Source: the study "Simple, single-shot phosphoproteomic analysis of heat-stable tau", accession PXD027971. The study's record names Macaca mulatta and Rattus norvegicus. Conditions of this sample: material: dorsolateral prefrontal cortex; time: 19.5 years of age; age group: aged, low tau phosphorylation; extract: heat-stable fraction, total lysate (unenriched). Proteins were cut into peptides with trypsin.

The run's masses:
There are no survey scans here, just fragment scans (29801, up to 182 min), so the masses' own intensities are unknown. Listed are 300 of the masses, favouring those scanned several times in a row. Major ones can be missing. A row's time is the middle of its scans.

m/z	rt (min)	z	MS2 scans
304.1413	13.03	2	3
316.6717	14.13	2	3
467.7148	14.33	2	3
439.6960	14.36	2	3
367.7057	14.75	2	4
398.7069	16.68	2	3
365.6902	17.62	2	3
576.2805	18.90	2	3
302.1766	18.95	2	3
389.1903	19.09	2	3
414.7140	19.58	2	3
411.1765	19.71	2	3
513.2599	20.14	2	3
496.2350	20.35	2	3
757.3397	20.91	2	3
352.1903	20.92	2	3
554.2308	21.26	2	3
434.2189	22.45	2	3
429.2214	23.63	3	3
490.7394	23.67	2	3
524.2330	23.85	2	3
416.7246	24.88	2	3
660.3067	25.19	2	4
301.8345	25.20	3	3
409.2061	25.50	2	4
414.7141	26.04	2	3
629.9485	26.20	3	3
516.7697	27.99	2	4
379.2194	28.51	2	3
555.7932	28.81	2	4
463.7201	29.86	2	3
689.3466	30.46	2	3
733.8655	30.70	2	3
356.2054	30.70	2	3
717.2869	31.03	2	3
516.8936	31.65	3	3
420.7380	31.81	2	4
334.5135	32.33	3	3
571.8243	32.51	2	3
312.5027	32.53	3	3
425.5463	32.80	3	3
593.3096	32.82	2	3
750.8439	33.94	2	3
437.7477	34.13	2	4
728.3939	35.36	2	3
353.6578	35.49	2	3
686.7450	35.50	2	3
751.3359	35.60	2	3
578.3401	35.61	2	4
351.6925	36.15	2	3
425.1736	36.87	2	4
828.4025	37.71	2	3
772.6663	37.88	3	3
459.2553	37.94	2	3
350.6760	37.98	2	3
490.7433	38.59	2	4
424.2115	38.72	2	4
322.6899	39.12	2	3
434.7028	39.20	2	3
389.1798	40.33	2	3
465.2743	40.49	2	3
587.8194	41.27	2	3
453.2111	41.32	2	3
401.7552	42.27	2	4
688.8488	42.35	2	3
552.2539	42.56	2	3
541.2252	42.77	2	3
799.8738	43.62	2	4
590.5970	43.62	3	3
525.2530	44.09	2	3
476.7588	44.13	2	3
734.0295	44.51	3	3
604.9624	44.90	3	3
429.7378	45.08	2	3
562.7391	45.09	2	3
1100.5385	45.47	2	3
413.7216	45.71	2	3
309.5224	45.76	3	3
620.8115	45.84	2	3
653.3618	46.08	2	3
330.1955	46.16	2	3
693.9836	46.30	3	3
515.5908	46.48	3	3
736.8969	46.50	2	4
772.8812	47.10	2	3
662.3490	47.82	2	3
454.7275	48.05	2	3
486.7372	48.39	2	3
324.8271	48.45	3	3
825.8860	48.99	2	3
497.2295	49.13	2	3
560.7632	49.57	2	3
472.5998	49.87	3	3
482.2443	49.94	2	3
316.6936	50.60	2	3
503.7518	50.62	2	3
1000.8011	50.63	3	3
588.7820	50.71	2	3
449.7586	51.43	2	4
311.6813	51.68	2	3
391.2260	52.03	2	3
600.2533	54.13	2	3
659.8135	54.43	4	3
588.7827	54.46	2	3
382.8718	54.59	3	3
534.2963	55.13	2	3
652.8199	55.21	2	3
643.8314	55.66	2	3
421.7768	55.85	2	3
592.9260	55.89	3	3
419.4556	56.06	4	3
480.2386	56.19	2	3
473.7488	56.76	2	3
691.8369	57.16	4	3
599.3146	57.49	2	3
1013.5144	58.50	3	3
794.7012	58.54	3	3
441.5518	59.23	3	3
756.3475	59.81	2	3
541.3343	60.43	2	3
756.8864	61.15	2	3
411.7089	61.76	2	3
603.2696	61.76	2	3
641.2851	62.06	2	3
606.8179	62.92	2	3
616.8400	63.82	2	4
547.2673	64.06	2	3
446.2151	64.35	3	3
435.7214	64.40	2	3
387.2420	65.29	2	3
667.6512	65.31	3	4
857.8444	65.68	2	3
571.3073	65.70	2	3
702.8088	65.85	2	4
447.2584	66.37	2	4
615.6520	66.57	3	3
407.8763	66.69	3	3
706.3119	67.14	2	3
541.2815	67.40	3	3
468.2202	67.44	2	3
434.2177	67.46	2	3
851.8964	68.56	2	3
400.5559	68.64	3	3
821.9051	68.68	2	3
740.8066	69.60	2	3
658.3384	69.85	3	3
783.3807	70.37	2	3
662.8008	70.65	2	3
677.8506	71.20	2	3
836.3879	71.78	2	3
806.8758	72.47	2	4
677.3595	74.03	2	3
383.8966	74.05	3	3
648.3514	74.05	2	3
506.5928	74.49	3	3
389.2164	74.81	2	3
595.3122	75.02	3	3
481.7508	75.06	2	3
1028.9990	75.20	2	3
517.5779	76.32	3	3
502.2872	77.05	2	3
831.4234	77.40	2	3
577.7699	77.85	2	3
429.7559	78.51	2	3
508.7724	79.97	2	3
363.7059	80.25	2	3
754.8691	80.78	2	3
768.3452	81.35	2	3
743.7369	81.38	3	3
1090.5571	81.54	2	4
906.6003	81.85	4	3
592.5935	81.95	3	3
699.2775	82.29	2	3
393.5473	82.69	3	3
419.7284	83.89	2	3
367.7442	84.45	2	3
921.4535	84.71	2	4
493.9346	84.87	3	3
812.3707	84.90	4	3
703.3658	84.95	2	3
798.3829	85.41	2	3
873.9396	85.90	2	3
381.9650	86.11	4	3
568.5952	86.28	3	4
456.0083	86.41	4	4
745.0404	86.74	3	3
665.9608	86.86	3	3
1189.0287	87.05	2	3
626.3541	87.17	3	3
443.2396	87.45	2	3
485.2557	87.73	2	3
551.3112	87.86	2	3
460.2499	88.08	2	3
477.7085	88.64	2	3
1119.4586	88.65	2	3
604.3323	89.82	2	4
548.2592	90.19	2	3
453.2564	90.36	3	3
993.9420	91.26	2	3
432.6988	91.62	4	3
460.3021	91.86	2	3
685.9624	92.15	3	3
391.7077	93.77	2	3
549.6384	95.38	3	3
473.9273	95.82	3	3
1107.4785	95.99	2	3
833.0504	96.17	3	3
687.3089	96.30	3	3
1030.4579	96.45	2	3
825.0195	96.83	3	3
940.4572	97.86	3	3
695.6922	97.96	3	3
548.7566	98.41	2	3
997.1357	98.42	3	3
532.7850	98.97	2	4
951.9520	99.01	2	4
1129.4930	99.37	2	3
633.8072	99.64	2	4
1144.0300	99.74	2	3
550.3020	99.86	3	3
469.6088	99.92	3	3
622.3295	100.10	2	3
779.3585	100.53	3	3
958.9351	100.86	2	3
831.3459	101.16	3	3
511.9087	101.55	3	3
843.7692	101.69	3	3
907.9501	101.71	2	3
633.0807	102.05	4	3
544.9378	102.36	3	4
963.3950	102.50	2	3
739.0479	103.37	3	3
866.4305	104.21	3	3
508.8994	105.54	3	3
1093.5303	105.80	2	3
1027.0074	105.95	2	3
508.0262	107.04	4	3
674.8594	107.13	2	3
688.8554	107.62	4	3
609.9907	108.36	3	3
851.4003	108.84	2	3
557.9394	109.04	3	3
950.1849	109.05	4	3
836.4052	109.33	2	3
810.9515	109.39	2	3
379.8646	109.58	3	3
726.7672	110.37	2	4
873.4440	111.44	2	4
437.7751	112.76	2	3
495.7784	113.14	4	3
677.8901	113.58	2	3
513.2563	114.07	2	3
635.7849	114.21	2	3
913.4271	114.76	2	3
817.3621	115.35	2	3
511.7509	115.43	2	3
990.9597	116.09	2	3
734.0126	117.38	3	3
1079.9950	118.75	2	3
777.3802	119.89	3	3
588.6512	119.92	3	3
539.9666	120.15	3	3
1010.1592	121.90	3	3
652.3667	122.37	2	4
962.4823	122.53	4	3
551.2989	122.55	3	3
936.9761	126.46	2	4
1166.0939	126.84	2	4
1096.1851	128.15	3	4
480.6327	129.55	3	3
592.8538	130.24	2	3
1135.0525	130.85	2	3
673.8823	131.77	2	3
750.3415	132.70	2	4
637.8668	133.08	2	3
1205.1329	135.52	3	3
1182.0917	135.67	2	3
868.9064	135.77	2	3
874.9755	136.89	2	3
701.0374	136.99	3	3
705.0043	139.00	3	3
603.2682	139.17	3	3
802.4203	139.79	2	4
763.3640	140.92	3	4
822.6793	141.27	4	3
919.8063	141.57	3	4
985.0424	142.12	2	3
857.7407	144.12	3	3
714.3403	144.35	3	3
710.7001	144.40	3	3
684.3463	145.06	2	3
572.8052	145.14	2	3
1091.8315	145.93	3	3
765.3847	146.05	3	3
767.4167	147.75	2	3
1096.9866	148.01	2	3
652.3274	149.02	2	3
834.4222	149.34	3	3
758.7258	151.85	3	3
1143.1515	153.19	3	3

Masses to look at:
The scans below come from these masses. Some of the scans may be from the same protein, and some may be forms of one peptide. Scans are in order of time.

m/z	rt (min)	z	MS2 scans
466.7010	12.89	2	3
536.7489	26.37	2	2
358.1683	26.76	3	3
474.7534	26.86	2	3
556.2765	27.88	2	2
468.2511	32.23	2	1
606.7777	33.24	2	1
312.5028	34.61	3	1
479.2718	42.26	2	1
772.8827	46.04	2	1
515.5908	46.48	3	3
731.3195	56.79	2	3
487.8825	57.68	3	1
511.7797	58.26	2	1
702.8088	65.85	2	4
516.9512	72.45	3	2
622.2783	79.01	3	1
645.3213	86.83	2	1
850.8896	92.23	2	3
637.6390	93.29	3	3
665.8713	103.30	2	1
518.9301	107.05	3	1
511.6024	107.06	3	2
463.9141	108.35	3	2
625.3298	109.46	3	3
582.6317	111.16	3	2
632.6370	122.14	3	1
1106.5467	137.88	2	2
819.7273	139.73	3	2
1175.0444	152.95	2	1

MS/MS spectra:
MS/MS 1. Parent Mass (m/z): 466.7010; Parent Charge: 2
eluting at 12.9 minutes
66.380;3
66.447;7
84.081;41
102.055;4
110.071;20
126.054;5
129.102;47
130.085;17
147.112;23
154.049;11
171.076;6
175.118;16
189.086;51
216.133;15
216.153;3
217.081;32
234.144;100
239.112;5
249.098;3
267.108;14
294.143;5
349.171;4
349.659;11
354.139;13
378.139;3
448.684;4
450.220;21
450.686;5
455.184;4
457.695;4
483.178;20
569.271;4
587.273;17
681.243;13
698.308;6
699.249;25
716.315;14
Best hit: SEEHTDSK
Assignment confidence: 99%
Assigned peaks:
147.112	y1
234.144	y2
349.171	y3
450.220	y4
587.273	y5
294.143	y5++
716.315	y6
217.081	b2
483.178	b4
699.249	b6
129.102	y1-H2O
130.085	y1-NH3
216.133	y2-H2O
569.271	y5-H2O
698.308	y6-H2O
349.659	y6-H2O++
681.243	b6-H2O
189.086	a2
455.184	a4
457.695	precursor-H2O++
239.112	internal HT
249.098	internal EH-H2O
267.108	internal EH
354.139	internal HTD
84.081	imm(K-NH3)
102.055	imm(E)
110.071	imm(H)

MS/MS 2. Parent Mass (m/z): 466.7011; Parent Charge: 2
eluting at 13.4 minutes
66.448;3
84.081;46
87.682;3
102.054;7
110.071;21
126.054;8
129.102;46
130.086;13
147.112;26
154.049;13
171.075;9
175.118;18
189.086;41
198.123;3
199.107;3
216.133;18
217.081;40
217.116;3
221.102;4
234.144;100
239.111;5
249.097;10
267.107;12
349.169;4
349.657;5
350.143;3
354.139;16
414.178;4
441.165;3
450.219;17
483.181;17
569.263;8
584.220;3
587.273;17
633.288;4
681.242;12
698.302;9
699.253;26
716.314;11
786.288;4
Same precursor as scan 1. Shared peaks include scan 1's b4, b6, y1, y2, y3, y4, y5 and y6.
Best hit: SEEHTDSK
Assignment confidence: 99%
Assigned peaks:
147.112	y1
234.144	y2
349.169	y3
450.219	y4
587.273	y5
716.314	y6
217.081	b2
483.181	b4
584.220	b5
699.253	b6
786.288	b7
129.102	y1-H2O
130.086	y1-NH3
216.133	y2-H2O
217.116	y2-NH3
569.263	y5-H2O
698.302	y6-H2O
349.657	y6-H2O++
414.178	y7-H2O++
681.242	b6-H2O
189.086	a2
221.102	internal HT-H2O
239.111	internal HT
249.097	internal EH-H2O
267.107	internal EH
354.139	internal HTD
84.081	imm(K-NH3)
102.054	imm(E)
110.071	imm(H)

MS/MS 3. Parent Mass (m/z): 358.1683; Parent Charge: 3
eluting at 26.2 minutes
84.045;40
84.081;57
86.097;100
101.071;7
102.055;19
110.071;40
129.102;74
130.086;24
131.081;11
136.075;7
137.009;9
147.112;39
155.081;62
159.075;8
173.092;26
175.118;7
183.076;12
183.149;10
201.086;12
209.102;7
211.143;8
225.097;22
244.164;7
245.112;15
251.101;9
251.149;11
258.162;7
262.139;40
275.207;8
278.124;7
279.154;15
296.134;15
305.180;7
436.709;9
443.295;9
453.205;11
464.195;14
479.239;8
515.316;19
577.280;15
Best hit: EASAHISDDK
Assignment confidence: 99%
Assigned peaks:
147.112	y1
262.139	y2
464.195	y4
577.280	y5
436.709	y8++
201.086	b2
129.102	y1-H2O
130.086	y1-NH3
245.112	y2-NH3
183.076	b2-H2O
102.055	a1
173.092	a2
131.081	internal AS-CO
159.075	internal AS
209.102	internal AH
251.149	internal HI
278.124	internal SAH-H2O
296.134	internal SAH
453.205	internal HISD
84.045	imm(E-H2O)
84.081	imm(K-NH3)
86.097	imm(L/I)
110.071	imm(H)

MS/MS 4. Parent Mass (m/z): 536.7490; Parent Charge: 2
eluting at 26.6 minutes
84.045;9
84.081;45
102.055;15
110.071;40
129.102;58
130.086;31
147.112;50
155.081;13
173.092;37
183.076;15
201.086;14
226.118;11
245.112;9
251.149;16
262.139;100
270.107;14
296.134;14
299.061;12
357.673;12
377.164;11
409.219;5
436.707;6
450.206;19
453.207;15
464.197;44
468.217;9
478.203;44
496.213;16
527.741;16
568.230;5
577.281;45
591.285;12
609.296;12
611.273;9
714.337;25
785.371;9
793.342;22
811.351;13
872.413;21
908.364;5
The same neutral mass as scan 3, in a different charge state and at about the same time. Shared peaks include that scan's b2, y1, y2, y4, y5 and y8++.
Best hit: EASAHISDDK
Assignment confidence: 99%
Assigned peaks:
147.112	y1
262.139	y2
377.164	y3
464.197	y4
577.281	y5
714.337	y6
357.673	y6++
785.371	y7
872.413	y8
436.707	y8++
201.086	b2
496.213	b5
609.296	b6
811.351	b8
129.102	y1-H2O
130.086	y1-NH3
245.112	y2-NH3
183.076	b2-H2O
270.107	b3-H2O
478.203	b5-H2O
591.285	b6-H2O
793.342	b8-H2O
908.364	b9-H2O
102.055	a1
173.092	a2
468.217	a5
527.741	precursor-H2O++
251.149	internal HI
296.134	internal SAH
409.219	internal SAHI
453.207	internal HISD
84.045	imm(E-H2O)
84.081	imm(K-NH3)
110.071	imm(H)

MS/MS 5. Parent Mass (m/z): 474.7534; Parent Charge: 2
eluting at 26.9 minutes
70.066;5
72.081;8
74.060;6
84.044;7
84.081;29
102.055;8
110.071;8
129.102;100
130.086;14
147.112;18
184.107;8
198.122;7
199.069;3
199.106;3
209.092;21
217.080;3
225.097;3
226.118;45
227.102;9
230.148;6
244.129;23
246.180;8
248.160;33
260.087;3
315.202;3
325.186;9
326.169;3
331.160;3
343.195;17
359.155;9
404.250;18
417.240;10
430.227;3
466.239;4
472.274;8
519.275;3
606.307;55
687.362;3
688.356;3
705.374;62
Best hit: DKVSDGVTK
Assignment confidence: 99%
Assigned peaks:
147.112	y1
248.160	y2
404.250	y4
519.275	y5
606.307	y6
705.374	y7
417.240	y8++
244.129	b2
343.195	b3
430.227	b4
129.102	y1-H2O
130.086	y1-NH3
230.148	y2-H2O
687.362	y7-H2O
688.356	y7-NH3
226.118	b2-H2O
227.102	b2-NH3
325.186	b3-H2O
326.169	b3-NH3
315.202	a3
466.239	precursor-NH3++
260.087	internal SDG
359.155	internal VSDG
72.081	imm(V)
74.060	imm(T)
84.081	imm(K-NH3)

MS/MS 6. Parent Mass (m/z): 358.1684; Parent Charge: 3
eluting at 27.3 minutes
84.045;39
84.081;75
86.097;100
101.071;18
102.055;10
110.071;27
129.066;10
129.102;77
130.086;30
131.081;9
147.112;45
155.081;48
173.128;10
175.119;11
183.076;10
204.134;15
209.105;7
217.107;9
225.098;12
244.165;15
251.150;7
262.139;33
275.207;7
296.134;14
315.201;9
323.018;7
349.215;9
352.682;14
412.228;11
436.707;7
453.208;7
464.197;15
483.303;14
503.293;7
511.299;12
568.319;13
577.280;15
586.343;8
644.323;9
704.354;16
The same neutral mass as scan 4, at another charge. The peaks in common include that scan's y1, y2, y4, y5 and y8++.
Best hit: EASAHISDDK
Assignment confidence: 99%
Assigned peaks:
147.112	y1
262.139	y2
464.197	y4
577.280	y5
436.707	y8++
129.102	y1-H2O
130.086	y1-NH3
183.076	b2-H2O
102.055	a1
296.134	internal SAH
453.208	internal HISD
84.045	imm(E-H2O)
84.081	imm(K-NH3)
86.097	imm(L/I)
110.071	imm(H)

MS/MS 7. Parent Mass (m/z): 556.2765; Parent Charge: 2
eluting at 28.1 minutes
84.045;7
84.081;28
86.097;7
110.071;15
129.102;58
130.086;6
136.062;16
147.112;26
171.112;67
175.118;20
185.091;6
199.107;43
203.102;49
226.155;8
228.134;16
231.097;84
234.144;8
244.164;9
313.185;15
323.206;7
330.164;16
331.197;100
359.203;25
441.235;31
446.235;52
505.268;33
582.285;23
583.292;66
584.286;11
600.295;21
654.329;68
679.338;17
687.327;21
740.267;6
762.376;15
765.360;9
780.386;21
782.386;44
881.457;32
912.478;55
Best hit: TEVQAHSPSR
Assignment confidence: 99%
Assigned peaks:
175.118	y1
359.203	y3
446.235	y4
583.292	y5
654.329	y6
782.386	y7
881.457	y8
441.235	y8++
231.097	b2
330.164	b3
765.360	y7-NH3
203.102	a2
185.091	internal SP
228.134	internal VQ
84.045	imm(E-H2O)
110.071	imm(H)
Probably mixed in: TPPKSPGDPSK [z=2] - y1 147.112, b2 199.107, y2 234.144, y3 331.197, y6 600.295, y7 687.327, b8 780.386, y9 912.478

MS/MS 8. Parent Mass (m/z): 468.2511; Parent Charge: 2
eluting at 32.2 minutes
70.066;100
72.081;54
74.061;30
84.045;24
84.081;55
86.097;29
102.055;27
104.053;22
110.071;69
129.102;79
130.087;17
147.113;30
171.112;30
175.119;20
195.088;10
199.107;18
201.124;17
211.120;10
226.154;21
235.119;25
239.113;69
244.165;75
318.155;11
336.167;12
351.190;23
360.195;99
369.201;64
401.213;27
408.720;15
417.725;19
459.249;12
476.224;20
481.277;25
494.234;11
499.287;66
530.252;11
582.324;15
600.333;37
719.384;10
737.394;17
Best hit: TPHTPGTPK
Assignment confidence: 98%
Assigned peaks:
147.113	y1
244.165	y2
499.287	y5
600.333	y6
737.394	y7
369.201	y7++
417.725	y8++
199.107	b2
336.167	b3
129.102	y1-H2O
130.087	y1-NH3
226.154	y2-H2O
481.277	y5-H2O
582.324	y6-H2O
719.384	y7-H2O
360.195	y7-H2O++
408.720	y8-H2O++
318.155	b3-H2O
74.061	a1
171.112	a2
459.249	precursor-H2O++
211.120	internal HT-CO
235.119	internal PH
239.113	internal HT
70.066	imm(P)
84.081	imm(K-NH3)
110.071	imm(H)

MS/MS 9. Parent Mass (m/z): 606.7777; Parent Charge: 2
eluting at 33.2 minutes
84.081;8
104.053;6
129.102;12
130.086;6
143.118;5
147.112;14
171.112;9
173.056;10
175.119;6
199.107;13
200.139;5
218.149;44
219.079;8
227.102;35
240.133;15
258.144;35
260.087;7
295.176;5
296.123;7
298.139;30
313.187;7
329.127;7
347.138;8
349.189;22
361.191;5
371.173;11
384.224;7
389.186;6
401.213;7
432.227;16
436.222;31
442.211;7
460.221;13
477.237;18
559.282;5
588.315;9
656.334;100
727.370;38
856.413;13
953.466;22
Best hit: DGSPEAPASPER
Assignment confidence: 99%
Assigned peaks:
175.119	y1
401.213	y3
559.282	y5
656.334	y6
727.370	y7
856.413	y8
953.466	y9
477.237	y9++
173.056	b2
260.087	b3
240.133	internal APA
298.139	internal PEA

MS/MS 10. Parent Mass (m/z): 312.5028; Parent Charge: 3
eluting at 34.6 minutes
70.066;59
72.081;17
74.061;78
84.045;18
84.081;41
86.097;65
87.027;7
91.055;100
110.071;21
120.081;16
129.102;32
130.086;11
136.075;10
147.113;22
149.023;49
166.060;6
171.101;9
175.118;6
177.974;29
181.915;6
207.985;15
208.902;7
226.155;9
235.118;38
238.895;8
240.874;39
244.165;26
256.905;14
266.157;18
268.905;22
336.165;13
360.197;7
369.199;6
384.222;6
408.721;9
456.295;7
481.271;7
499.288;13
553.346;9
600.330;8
The same neutral mass as scan 8, in a different charge state, but 2 min later. Shared peaks include that scan's b3, y1, y2, y5, y6 and y7++.
Best hit: TPHTPGTPK
Assignment confidence: 99%
Assigned peaks:
147.113	y1
74.061	y1++
244.165	y2
499.288	y5
600.330	y6
369.199	y7++
336.165	b3
129.102	y1-H2O
130.086	y1-NH3
226.155	y2-H2O
384.222	y4-H2O
481.271	y5-H2O
360.197	y7-H2O++
408.721	y8-H2O++
70.066	imm(P)
84.081	imm(K-NH3)
110.071	imm(H)

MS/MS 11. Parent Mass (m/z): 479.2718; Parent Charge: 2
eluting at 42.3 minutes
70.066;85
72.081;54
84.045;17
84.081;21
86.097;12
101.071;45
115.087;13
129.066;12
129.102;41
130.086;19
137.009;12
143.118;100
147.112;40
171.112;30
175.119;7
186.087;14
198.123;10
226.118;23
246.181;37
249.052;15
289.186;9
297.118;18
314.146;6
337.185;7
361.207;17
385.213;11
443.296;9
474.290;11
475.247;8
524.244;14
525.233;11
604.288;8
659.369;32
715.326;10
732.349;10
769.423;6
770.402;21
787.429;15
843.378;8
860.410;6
Best hit: AVQGQLDVK
Assignment confidence: 99%
Assigned peaks:
147.112	y1
246.181	y2
361.207	y3
474.290	y4
659.369	y6
787.429	y7
171.112	b2
129.102	y1-H2O
130.086	y1-NH3
769.423	y7-H2O
770.402	y7-NH3
385.213	y7-H2O++
143.118	a2
186.087	internal QG
314.146	internal QGQ
72.081	imm(V)
84.045	imm(Q-NH3)
84.081	imm(K-NH3)
86.097	imm(L/I)
101.071	imm(Q)

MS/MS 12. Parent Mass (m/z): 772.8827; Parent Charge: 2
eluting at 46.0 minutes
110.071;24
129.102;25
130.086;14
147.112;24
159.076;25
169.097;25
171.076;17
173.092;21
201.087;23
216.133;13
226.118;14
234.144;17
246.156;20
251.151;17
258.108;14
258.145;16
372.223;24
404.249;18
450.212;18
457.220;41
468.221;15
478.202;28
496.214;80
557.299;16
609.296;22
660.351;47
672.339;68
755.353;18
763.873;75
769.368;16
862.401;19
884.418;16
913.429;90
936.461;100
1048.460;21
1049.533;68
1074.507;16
Relative to scan 4, the neutral mass is about 472.27 Da heavier. The peaks in common include scan 4's b2, b5, b6 and y1. Shifted by that mass: scan 4's y4 to 936.461 (y9 here), y5 to 1049.533 (y10 here).
Best hit: EASAHISDDKSGLSK
Assignment confidence: 90%
Assigned peaks:
147.112	y1
234.144	y2
404.249	y4
936.461	y9
1049.533	y10
201.087	b2
496.214	b5
609.296	b6
129.102	y1-H2O
130.086	y1-NH3
216.133	y2-H2O
478.202	b5-H2O
173.092	a2
468.221	a5
763.873	precursor-H2O++
159.076	internal AS
251.151	internal HI
258.145	internal SGL
110.071	imm(H)

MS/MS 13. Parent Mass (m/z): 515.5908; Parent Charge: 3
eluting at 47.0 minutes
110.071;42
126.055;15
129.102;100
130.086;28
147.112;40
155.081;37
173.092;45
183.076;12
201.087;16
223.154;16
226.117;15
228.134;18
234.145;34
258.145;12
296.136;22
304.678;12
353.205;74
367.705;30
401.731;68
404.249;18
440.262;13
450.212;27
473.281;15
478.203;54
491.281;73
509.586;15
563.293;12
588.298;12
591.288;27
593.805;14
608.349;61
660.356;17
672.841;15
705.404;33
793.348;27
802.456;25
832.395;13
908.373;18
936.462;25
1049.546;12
Same neutral mass as scan 12, in a different charge state. Recurring here: that scan's b2, y1, y2, y4, y9 and y10.
Best hit: EASAHISDDKSGLSK
Assignment confidence: 99%
Assigned peaks:
147.112	y1
234.145	y2
404.249	y4
491.281	y5
367.705	y7++
936.462	y9
1049.546	y10
593.805	y11++
672.841	y13++
201.087	b2
129.102	y1-H2O
130.086	y1-NH3
832.395	y8-NH3
183.076	b2-H2O
478.203	b5-H2O
591.288	b6-H2O
793.348	b8-H2O
908.373	b9-H2O
173.092	a2
509.586	precursor-H2O+++
258.145	internal SGL
296.136	internal SAH
110.071	imm(H)

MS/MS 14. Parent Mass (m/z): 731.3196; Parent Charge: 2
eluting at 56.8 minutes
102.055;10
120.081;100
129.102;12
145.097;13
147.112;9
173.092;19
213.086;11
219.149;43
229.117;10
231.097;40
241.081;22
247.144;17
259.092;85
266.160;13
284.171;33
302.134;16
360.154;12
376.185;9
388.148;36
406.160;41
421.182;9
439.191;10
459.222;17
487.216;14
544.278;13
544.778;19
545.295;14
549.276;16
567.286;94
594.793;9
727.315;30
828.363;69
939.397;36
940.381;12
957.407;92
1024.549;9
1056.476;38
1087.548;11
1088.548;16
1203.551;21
Best hit: EEFVETC[Carbamidomethyl]PGEHK
Assignment confidence: 99%
Assigned peaks:
147.112	y1
284.171	y2
567.286	y5
727.315	y6
828.363	y7
957.407	y8
1056.476	y9
1203.551	y10
259.092	b2
406.160	b3
129.102	y1-H2O
266.160	y2-H2O
549.276	y5-H2O
939.397	y8-H2O
940.381	y8-NH3
241.081	b2-H2O
388.148	b3-H2O
487.216	b4-H2O
102.055	a1
231.097	a2
219.149	internal FV-CO
229.117	internal VE
247.144	internal FV
376.185	internal EFV
421.182	internal PGEH
120.081	imm(F)

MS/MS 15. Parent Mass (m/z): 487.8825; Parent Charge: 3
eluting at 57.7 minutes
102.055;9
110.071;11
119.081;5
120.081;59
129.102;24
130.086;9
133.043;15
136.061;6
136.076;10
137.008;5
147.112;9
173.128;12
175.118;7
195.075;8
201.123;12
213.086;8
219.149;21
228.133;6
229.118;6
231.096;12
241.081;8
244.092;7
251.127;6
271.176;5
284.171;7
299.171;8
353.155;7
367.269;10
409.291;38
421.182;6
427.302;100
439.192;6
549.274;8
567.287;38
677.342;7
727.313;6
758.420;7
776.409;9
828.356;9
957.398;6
Same neutral mass as scan 14, in a different charge state. Recurring here: scan 14's y1, y2, y5, y6, y7 and y8.
Best hit: EEFVETC[Carbamidomethyl]PGEHK
Assignment confidence: 99%
Assigned peaks:
147.112	y1
284.171	y2
567.287	y5
727.313	y6
828.356	y7
957.398	y8
129.102	y1-H2O
130.086	y1-NH3
549.274	y5-H2O
241.081	b2-H2O
102.055	a1
231.096	a2
421.182	internal PGEH
110.071	imm(H)
120.081	imm(F)
133.043	imm(C(cam))

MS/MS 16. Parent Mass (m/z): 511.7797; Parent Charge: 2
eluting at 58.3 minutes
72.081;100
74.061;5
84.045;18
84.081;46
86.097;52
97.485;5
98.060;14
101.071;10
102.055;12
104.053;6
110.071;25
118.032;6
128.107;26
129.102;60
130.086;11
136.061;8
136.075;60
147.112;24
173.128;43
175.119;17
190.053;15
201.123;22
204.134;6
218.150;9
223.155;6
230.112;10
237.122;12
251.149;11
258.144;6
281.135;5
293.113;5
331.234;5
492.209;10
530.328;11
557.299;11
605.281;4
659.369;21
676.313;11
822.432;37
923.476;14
Best hit: VTYEQALAK
Assignment confidence: 99%
Assigned peaks:
147.112	y1
218.150	y2
331.234	y3
530.328	y5
659.369	y6
822.432	y7
923.476	y8
201.123	b2
129.102	y1-H2O
130.086	y1-NH3
173.128	a2
293.113	internal YE
492.209	internal YEQA
72.081	imm(V)
74.061	imm(T)
84.045	imm(E-H2O)
84.081	imm(K-NH3)
86.097	imm(L/I)
101.071	imm(Q)
102.055	imm(E)
136.075	imm(Y)

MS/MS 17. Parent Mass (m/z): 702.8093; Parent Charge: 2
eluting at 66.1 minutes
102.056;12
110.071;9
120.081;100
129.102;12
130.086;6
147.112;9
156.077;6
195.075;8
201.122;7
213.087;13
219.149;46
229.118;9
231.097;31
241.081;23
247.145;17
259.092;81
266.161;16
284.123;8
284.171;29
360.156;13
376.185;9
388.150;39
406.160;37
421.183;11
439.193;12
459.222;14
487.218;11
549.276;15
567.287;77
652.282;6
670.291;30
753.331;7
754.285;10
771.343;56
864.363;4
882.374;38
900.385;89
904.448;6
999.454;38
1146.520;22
Against scan 14, the neutral mass is about 57.02 Da lighter. Recurring here: that scan's b2, b3, y1, y2 and y5. Shifted by that mass: scan 14's y6 to 670.291, y7 to 771.343, y8 to 900.385, y9 to 999.454, y10 to 1146.520.
Best hit: EEFVETCPGEHK
Assignment confidence: 99%
Assigned peaks:
147.112	y1
284.171	y2
567.287	y5
670.291	y6
771.343	y7
900.385	y8
999.454	y9
1146.520	y10
259.092	b2
406.160	b3
129.102	y1-H2O
130.086	y1-NH3
266.161	y2-H2O
549.276	y5-H2O
652.282	y6-H2O
753.331	y7-H2O
882.374	y8-H2O
241.081	b2-H2O
388.150	b3-H2O
487.218	b4-H2O
102.056	a1
231.097	a2
201.122	internal VE-CO
219.149	internal FV-CO
229.118	internal VE
247.145	internal FV
284.123	internal PGE
376.185	internal EFV
421.183	internal PGEH
110.071	imm(H)
120.081	imm(F)

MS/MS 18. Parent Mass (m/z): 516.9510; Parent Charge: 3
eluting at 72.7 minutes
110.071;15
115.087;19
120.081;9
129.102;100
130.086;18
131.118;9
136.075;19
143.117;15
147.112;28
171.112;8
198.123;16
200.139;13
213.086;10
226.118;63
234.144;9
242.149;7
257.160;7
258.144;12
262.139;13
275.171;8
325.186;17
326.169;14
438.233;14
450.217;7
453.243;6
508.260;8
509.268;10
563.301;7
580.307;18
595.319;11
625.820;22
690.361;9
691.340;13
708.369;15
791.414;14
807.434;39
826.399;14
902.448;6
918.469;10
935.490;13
Best hit: VAKPDLVHQEAVDK
Assignment confidence: 90%
Assigned peaks:
147.112	y1
262.139	y2
826.399	y7
625.820	y11++
171.112	b2
129.102	y1-H2O
130.086	y1-NH3
143.117	a2
110.071	imm(H)

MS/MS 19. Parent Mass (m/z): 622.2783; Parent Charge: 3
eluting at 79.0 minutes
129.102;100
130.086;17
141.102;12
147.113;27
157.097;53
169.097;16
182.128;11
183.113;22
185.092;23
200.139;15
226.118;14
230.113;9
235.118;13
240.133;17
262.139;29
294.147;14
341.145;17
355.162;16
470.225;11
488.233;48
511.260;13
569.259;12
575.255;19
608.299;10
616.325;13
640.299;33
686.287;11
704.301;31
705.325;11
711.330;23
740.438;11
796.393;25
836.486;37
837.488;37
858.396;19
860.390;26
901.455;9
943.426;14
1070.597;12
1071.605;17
Best hit: APQEVDAFM[Oxidation]GVESGHM[Oxidation]K
Assignment confidence: 99%
Assigned peaks:
147.113	y1
294.147	y2
488.233	y4
575.255	y5
704.301	y6
860.390	y8
169.097	b2
640.299	b6
711.330	b7
858.396	b8
129.102	y1-H2O
130.086	y1-NH3
511.260	y5-CH4SO
686.287	y6-H2O
796.393	y8-CH4SO
943.426	y9-CH4SO
141.102	a2
355.162	internal PQE
569.259	internal PQEVD

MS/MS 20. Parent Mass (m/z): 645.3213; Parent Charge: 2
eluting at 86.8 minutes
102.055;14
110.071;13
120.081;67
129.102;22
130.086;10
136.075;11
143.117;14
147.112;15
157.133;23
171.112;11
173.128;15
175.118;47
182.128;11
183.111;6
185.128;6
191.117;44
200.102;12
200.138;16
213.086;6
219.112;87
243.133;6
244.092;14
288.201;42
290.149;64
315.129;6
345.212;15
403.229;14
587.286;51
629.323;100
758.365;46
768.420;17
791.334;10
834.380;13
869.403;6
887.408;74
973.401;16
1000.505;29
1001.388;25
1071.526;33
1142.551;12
Best hit: FAALEQ[Deamidated]PEVER
Assignment confidence: 99%
Assigned peaks:
175.118	y1
629.323	y5
1071.526	y9
1142.551	y10
219.112	b2
290.149	b3
403.229	b4
758.365	b7
887.408	b8
869.403	b8-H2O
191.117	a2
157.133	internal AL-CO
185.128	internal AL
243.133	internal LE
102.055	imm(E)
120.081	imm(F)

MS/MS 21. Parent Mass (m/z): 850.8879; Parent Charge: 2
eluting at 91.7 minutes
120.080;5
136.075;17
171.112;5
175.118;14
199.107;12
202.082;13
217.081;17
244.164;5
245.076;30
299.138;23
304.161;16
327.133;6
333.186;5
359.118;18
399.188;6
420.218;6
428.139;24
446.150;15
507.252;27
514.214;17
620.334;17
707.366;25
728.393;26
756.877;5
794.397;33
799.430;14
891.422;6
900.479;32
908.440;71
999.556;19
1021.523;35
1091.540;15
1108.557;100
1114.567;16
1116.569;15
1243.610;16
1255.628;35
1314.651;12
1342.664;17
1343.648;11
Best hit: DENSFSLNSSLSSSAR
Assignment confidence: 99%
Assigned peaks:
175.118	y1
333.186	y3
420.218	y4
507.252	y5
620.334	y6
707.366	y7
794.397	y8
908.440	y9
1021.523	y10
1108.557	y11
1255.628	y12
1342.664	y13
245.076	b2
359.118	b3
446.150	b4
891.422	y9-NH3
428.139	b4-H2O
217.081	a2
202.082	internal NS
120.080	imm(F)
Probably mixed in: STPTAEDVTAPLVDER [z=2] - y2 304.161, y6 728.393, y7 799.430, y8 900.479, y10 1114.567, y11 1243.610, y12 1314.651

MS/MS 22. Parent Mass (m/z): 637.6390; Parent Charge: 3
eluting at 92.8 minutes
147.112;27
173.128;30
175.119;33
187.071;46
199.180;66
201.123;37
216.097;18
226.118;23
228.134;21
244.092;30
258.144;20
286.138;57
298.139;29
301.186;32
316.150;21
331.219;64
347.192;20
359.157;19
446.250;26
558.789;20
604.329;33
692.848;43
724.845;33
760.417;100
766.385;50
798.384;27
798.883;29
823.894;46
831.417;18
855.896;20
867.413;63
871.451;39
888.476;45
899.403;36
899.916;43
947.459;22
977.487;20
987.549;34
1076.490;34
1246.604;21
Best hit: ISDFGQM[Oxidation]ASGLNIDDRR
Assignment confidence: 99%
Assigned peaks:
175.119	y1
331.219	y2
446.250	y3
558.789	y10++
724.845	y13++
798.384	y14++
855.896	y15++
899.403	y16++
201.123	b2
316.150	b3
1246.604	y11-NH3
692.848	y13-CH4SO++
766.385	y14-CH4SO++
823.894	y15-CH4SO++
867.413	y16-CH4SO++
298.139	b3-H2O
173.128	a2
216.097	internal ASG
258.144	internal SGL
798.883	y14++ isotope

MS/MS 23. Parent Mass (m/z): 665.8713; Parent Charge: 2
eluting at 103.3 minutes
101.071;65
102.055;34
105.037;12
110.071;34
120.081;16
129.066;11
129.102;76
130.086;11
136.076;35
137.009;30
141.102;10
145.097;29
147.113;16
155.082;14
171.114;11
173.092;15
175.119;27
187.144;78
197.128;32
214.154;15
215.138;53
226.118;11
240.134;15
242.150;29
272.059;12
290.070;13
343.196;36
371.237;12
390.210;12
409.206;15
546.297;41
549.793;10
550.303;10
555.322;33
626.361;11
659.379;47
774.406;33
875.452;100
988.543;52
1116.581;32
Best hit: TLQITDLGVSGAR
Assignment confidence: 99%
Assigned peaks:
175.119	y1
390.210	y4
546.297	y6
659.379	y7
774.406	y8
875.452	y9
988.543	y10
1116.581	y11
215.138	b2
343.196	b3
549.793	y11-H2O++
197.128	b2-H2O
187.144	a2
129.066	internal GA
171.114	internal LG
214.154	internal LQ-CO
242.150	internal LQ
101.071	imm(Q)

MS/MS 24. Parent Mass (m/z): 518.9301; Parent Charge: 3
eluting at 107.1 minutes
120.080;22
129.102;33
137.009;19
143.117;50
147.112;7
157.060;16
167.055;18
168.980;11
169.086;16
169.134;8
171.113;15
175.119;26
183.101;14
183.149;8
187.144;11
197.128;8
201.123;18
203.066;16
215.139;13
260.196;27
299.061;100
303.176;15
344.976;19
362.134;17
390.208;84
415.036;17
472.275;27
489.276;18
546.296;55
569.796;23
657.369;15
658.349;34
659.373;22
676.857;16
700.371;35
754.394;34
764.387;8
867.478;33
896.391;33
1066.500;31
Relative to scan 23, this peptide measures about 224.04 Da heavier. Recurring here: scan 23's y1, y4, y6 and y7.
Best hit: SDTLQITDLGVSGAR, carrying a sodium ion in place of a proton (+21.982 Da) at an undetermined site
Assignment confidence: 90%
Assigned peaks:
175.119	y1
303.176	y3
390.208	y4
489.276	y5
546.296	y6
659.373	y7
569.796	y11++
676.857	y13++
203.066	b2
896.391	b8
1066.500	b10

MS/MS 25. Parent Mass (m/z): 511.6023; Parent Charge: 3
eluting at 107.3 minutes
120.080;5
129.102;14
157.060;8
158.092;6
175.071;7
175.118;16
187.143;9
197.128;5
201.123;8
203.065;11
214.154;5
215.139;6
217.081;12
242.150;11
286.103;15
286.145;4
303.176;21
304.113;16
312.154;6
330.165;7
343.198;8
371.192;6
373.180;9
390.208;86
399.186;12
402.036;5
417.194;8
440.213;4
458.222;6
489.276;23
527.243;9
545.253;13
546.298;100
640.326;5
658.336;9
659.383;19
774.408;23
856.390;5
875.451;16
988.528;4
Against scan 24, the neutral mass is about 21.98 Da lighter. Shared peaks include that scan's b2, y1, y3, y4, y5, y6 and y7.
Best hit: SDTLQITDLGVSGAR
Assignment confidence: 99%
Assigned peaks:
175.118	y1
303.176	y3
390.208	y4
489.276	y5
546.298	y6
659.383	y7
774.408	y8
875.451	y9
203.065	b2
304.113	b3
417.194	b4
545.253	b5
658.336	b6
158.092	y1-NH3
373.180	y4-NH3
286.103	b3-H2O
399.186	b4-H2O
527.243	b5-H2O
640.326	b6-H2O
175.071	a2
187.143	internal TL-CO
197.128	internal TL-H2O
214.154	internal LQ-CO
215.139	internal TL
217.081	internal DT
242.150	internal LQ
312.154	internal DTL-H2O
330.165	internal DTL
343.198	internal TLQ
458.222	internal DTLQ

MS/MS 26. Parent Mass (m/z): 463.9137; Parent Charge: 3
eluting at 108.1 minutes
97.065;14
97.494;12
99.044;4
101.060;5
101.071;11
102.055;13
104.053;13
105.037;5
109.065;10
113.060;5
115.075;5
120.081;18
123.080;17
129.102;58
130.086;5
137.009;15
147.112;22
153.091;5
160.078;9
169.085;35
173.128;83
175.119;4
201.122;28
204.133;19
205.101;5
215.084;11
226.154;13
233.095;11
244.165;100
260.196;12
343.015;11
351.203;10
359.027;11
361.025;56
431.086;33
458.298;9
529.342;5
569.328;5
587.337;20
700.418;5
Best hit: SIMTEQLETIPK
Assignment confidence: 99%
Assigned peaks:
147.112	y1
244.165	y2
458.298	y4
587.337	y5
700.418	y6
201.122	b2
129.102	y1-H2O
130.086	y1-NH3
226.154	y2-H2O
569.328	y5-H2O
173.128	a2
101.071	imm(Q)
102.055	imm(E)
104.053	imm(M)

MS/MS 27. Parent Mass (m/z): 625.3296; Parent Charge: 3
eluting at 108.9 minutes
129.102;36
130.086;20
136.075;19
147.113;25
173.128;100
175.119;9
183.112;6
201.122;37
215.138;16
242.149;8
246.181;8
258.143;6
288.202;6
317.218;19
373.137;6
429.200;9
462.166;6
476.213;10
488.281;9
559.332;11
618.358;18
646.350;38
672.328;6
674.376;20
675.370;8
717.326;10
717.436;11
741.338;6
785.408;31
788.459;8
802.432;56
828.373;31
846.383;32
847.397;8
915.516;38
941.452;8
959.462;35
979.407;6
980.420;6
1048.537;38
Best hit: KETSPESSLIQDEIAVK
Assignment confidence: 99%
Assigned peaks:
147.113	y1
246.181	y2
317.218	y3
674.376	y6
802.432	y7
915.516	y8
258.143	b2
672.328	b6
846.383	b8
959.462	b9
129.102	y1-H2O
130.086	y1-NH3
785.408	y7-NH3
429.200	b4-NH3
741.338	b7-H2O
828.373	b8-H2O
941.452	b9-H2O
173.128	internal SL-CO
183.112	internal SL-H2O
201.122	internal SL
242.149	internal IQ
373.137	internal QDE

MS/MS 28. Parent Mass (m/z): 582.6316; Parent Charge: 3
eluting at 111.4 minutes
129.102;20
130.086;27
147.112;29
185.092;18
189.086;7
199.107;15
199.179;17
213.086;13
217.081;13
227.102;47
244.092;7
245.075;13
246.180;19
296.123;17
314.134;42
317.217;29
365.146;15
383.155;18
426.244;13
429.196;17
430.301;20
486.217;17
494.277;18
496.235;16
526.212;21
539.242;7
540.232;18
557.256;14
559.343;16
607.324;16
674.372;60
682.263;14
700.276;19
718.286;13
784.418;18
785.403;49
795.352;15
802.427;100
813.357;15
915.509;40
Relative to scan 27, this peptide measures about 128.09 Da lighter. The peaks in common include that scan's y1, y2, y3, y6, y7 and y8. Shifted by that mass: scan 27's b8 to 718.286 (b7 here).
Best hit: ETSPESSLIQDEIAVK
Assignment confidence: 99%
Assigned peaks:
147.112	y1
246.180	y2
317.217	y3
430.301	y4
559.343	y5
674.372	y6
802.427	y7
915.509	y8
718.286	b7
129.102	y1-H2O
130.086	y1-NH3
784.418	y7-H2O
785.403	y7-NH3
213.086	b2-H2O
526.212	b5-H2O
700.276	b7-H2O
813.357	b8-H2O
185.092	internal SP
189.086	internal TS
199.107	internal PE-CO
217.081	internal ES
227.102	internal PE
244.092	internal QD
245.075	internal DE
296.123	internal SPE-H2O
314.134	internal SPE
429.196	internal DEIA
486.217	internal IQDE

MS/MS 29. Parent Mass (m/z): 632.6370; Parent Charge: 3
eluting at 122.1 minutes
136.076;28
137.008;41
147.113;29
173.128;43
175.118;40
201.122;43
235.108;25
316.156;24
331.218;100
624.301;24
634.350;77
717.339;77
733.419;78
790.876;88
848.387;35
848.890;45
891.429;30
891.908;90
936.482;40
Against scan 22, this peptide measures about 15.01 Da lighter. The peaks in common include that scan's b2, y1 and y2. Shifted by that mass, divided by the ion's charge: that scan's y13++ to 717.339, y14++ to 790.876, y15++ to 848.387, y16++ to 891.908.
Best hit: ISDFGQ[Deamidated]MASGLNIDDRR
Assignment confidence: 70%
Close rivals: ISDFGQMASGLN[Deamidated]IDDRR [15%]
Assigned peaks under the best match:
175.118	y1
331.218	y2
717.339	y13++
790.876	y14++
848.387	y15++
891.908	y16++
201.122	b2
173.128	a2
848.890	y15++ isotope

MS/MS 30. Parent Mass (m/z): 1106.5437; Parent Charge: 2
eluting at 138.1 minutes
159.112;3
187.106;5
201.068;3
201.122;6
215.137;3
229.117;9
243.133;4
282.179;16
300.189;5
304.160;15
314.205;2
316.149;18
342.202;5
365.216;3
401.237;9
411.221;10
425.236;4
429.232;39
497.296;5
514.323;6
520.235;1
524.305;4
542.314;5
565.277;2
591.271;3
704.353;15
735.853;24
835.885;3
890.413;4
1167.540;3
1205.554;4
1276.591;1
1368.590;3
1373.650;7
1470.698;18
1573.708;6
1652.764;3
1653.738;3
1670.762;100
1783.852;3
Best hit: LSVEIPCPPAVSEADLATDER
Assignment confidence: 99%
Assigned peaks:
304.160	y2
520.235	y4
591.271	y5
704.353	y6
890.413	y8
1205.554	y11
1276.591	y12
1373.650	y13
1470.698	y14
735.853	y14++
1573.708	y15
1670.762	y16
835.885	y16++
1783.852	y17
201.122	b2
300.189	b3
429.232	b4
542.314	b5
1652.764	y16-H2O
1653.738	y16-NH3
282.179	b3-H2O
411.221	b4-H2O
524.305	b5-H2O
401.237	a4
514.323	a5
159.112	internal SV-CO
187.106	internal SV
201.068	internal PC
215.137	internal EI-CO
229.117	internal VE
243.133	internal EI
316.149	internal SVE
342.202	internal VEI
365.216	internal PPAV
565.277	internal PCPPAV

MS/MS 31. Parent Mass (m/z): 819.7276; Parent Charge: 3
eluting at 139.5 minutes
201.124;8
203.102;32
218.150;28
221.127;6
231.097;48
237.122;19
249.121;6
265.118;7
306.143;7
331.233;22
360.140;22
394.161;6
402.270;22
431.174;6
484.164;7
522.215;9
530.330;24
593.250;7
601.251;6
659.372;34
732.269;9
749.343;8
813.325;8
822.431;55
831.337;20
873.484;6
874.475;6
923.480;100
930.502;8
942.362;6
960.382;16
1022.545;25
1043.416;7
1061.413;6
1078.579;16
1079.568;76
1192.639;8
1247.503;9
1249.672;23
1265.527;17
Against scan 16, this peptide measures about 1434.62 Da heavier. Recurring here: that scan's y2, y3, y5, y6, y7 and y8.
Best hit: TEEAGDEVETFGLGVTYEQALAK
Assignment confidence: 99%
Assigned peaks:
218.150	y2
331.233	y3
402.270	y4
530.330	y5
659.372	y6
822.431	y7
923.480	y8
1022.545	y9
1079.568	y10
1192.639	y11
1249.672	y12
231.097	b2
360.140	b3
431.174	b4
732.269	b7
831.337	b8
960.382	b9
1061.413	b10
1265.527	b12
201.124	y2-NH3
813.325	b8-H2O
942.362	b9-H2O
1043.416	b10-H2O
1247.503	b12-H2O
203.102	a2
221.127	internal TF-CO
237.122	internal TY-CO
249.121	internal TF
265.118	internal TY
306.143	internal TFG
394.161	internal TYE
522.215	internal TYEQ

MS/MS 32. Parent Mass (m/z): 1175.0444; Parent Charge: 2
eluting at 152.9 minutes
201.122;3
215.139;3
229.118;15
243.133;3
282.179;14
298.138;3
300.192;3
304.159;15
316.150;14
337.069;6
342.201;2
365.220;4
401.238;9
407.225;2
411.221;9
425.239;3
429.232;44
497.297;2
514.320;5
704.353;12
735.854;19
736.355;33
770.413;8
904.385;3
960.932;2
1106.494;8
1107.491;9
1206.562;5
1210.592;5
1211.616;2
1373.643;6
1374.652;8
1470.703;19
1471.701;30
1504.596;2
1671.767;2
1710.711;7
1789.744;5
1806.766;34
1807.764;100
Compared with scan 30, this peptide measures about 137.00 Da heavier. The peaks in common include that scan's b2, b3, b4, y2 and y6. Shifted by that mass, divided by the ion's charge: that scan's y15 to 1710.711, y16 to 1807.764, y16++ to 904.385.
Best hit: LSVEIPC[Carbamidomethyl]PPAVS[Phospho]EADLATDER
Assignment confidence: 85%
Assigned peaks:
304.159	y2
704.353	y6
1710.711	y15
1807.764	y16
904.385	y16++
960.932	y17++
201.122	b2
300.192	b3
429.232	b4
1789.744	y16-H2O
282.179	b3-H2O
411.221	b4-H2O
401.238	a4
215.139	internal EI-CO
229.118	internal VE
243.133	internal EI
298.138	internal SVE-H2O
316.150	internal SVE
342.201	internal VEI
365.220	internal PPAV

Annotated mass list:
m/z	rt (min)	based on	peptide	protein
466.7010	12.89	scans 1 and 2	SEEHTDSK	Microtubule-associated protein (G7N8T0)
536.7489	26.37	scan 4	EASAHISDDK	Microtubule-associated protein (G7N8T0)
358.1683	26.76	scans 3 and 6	EASAHISDDK	Microtubule-associated protein (G7N8T0)
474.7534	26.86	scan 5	DKVSDGVTK	Microtubule-associated protein (G7N8T0)
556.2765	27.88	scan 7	TEVQAHSPSR	Microtubule-associated protein (G7N8T0)
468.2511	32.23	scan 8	TPHTPGTPK	Microtubule-associated protein (G7N8T0)
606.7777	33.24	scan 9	DGSPEAPASPER	Microtubule-associated protein (G7N8T0)
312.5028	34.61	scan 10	TPHTPGTPK	Microtubule-associated protein (G7N8T0)
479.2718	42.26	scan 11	AVQGQLDVK	Microtubule-associated protein (G7N8T0)
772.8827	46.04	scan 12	EASAHISDDKSGLSK	Microtubule-associated protein (G7N8T0)
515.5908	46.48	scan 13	EASAHISDDKSGLSK	Microtubule-associated protein (G7N8T0)
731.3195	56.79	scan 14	EEFVETC[Carbamidomethyl]PGEHK	Microtubule-associated protein (G7N8T0)
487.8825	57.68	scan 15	EEFVETC[Carbamidomethyl]PGEHK	Microtubule-associated protein (G7N8T0)
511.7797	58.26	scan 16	VTYEQALAK	Microtubule-associated protein (G7N8T0)
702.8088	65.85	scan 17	EEFVETCPGEHK	Microtubule-associated protein (G7N8T0)
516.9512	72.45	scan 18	VAKPDLVHQEAVDK	Microtubule-associated protein (G7N8T0)
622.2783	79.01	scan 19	APQEVDAFM[Oxidation]GVESGHM[Oxidation]K	Microtubule-associated protein (G7N8T0)
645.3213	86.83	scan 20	FAALEQ[Deamidated]PEVER	Microtubule-associated protein (G7N8T0)
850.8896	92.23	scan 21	DENSFSLNSSLSSSAR	Microtubule-associated protein (G7N8T0)
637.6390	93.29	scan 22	ISDFGQM[Oxidation]ASGLNIDDRR	Microtubule-associated protein (G7N8T0)
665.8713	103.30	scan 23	TLQITDLGVSGAR	Microtubule-associated protein (G7N8T0)
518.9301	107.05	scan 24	SDTLQITDLGVSGAR with a sodium ion in place of a proton (+21.982 Da); the site is not settled	Microtubule-associated protein (G7N8T0)
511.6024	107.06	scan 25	SDTLQITDLGVSGAR	Microtubule-associated protein (G7N8T0)
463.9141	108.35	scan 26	SIMTEQLETIPK	Microtubule-associated protein (G7N8T0)
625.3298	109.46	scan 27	KETSPESSLIQDEIAVK	Microtubule-associated protein (G7N8T0)
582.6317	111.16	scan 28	ETSPESSLIQDEIAVK	Microtubule-associated protein (G7N8T0)
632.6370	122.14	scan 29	ISDFGQ[Deamidated]MASGLNIDDRR (site uncertain)	Microtubule-associated protein (G7N8T0)
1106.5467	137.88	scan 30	LSVEIPCPPAVSEADLATDER	Microtubule-associated protein (G7N8T0)
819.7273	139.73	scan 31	TEEAGDEVETFGLGVTYEQALAK	Microtubule-associated protein (G7N8T0)
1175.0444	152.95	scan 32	LSVEIPC[Carbamidomethyl]PPAVS[Phospho]EADLATDER	Microtubule-associated protein (G7N8T0)

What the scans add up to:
- Scans 1, 2, 3, 4, 5, 6, 7, 8, 9, 10, 11, 12, 13, 14, 15, 16, 17, 18, 19, 20, 21, 22, 23, 24, 25, 26, 27, 28, 29, 30, 31 and 32: 22 peptides of Microtubule-associated protein (EGK_04746, G7N8T0). These scans cover residues 934-948, 967-974, 980-1002, 1041-1066, 1084-1100, 1114-1127, 1152-1189, 1252-1278, 1311-1321, 1345-1356, 1398-1409, 1474-1483, 1525-1533, 1559-1574 and 1625-1633 of its 1827 residues.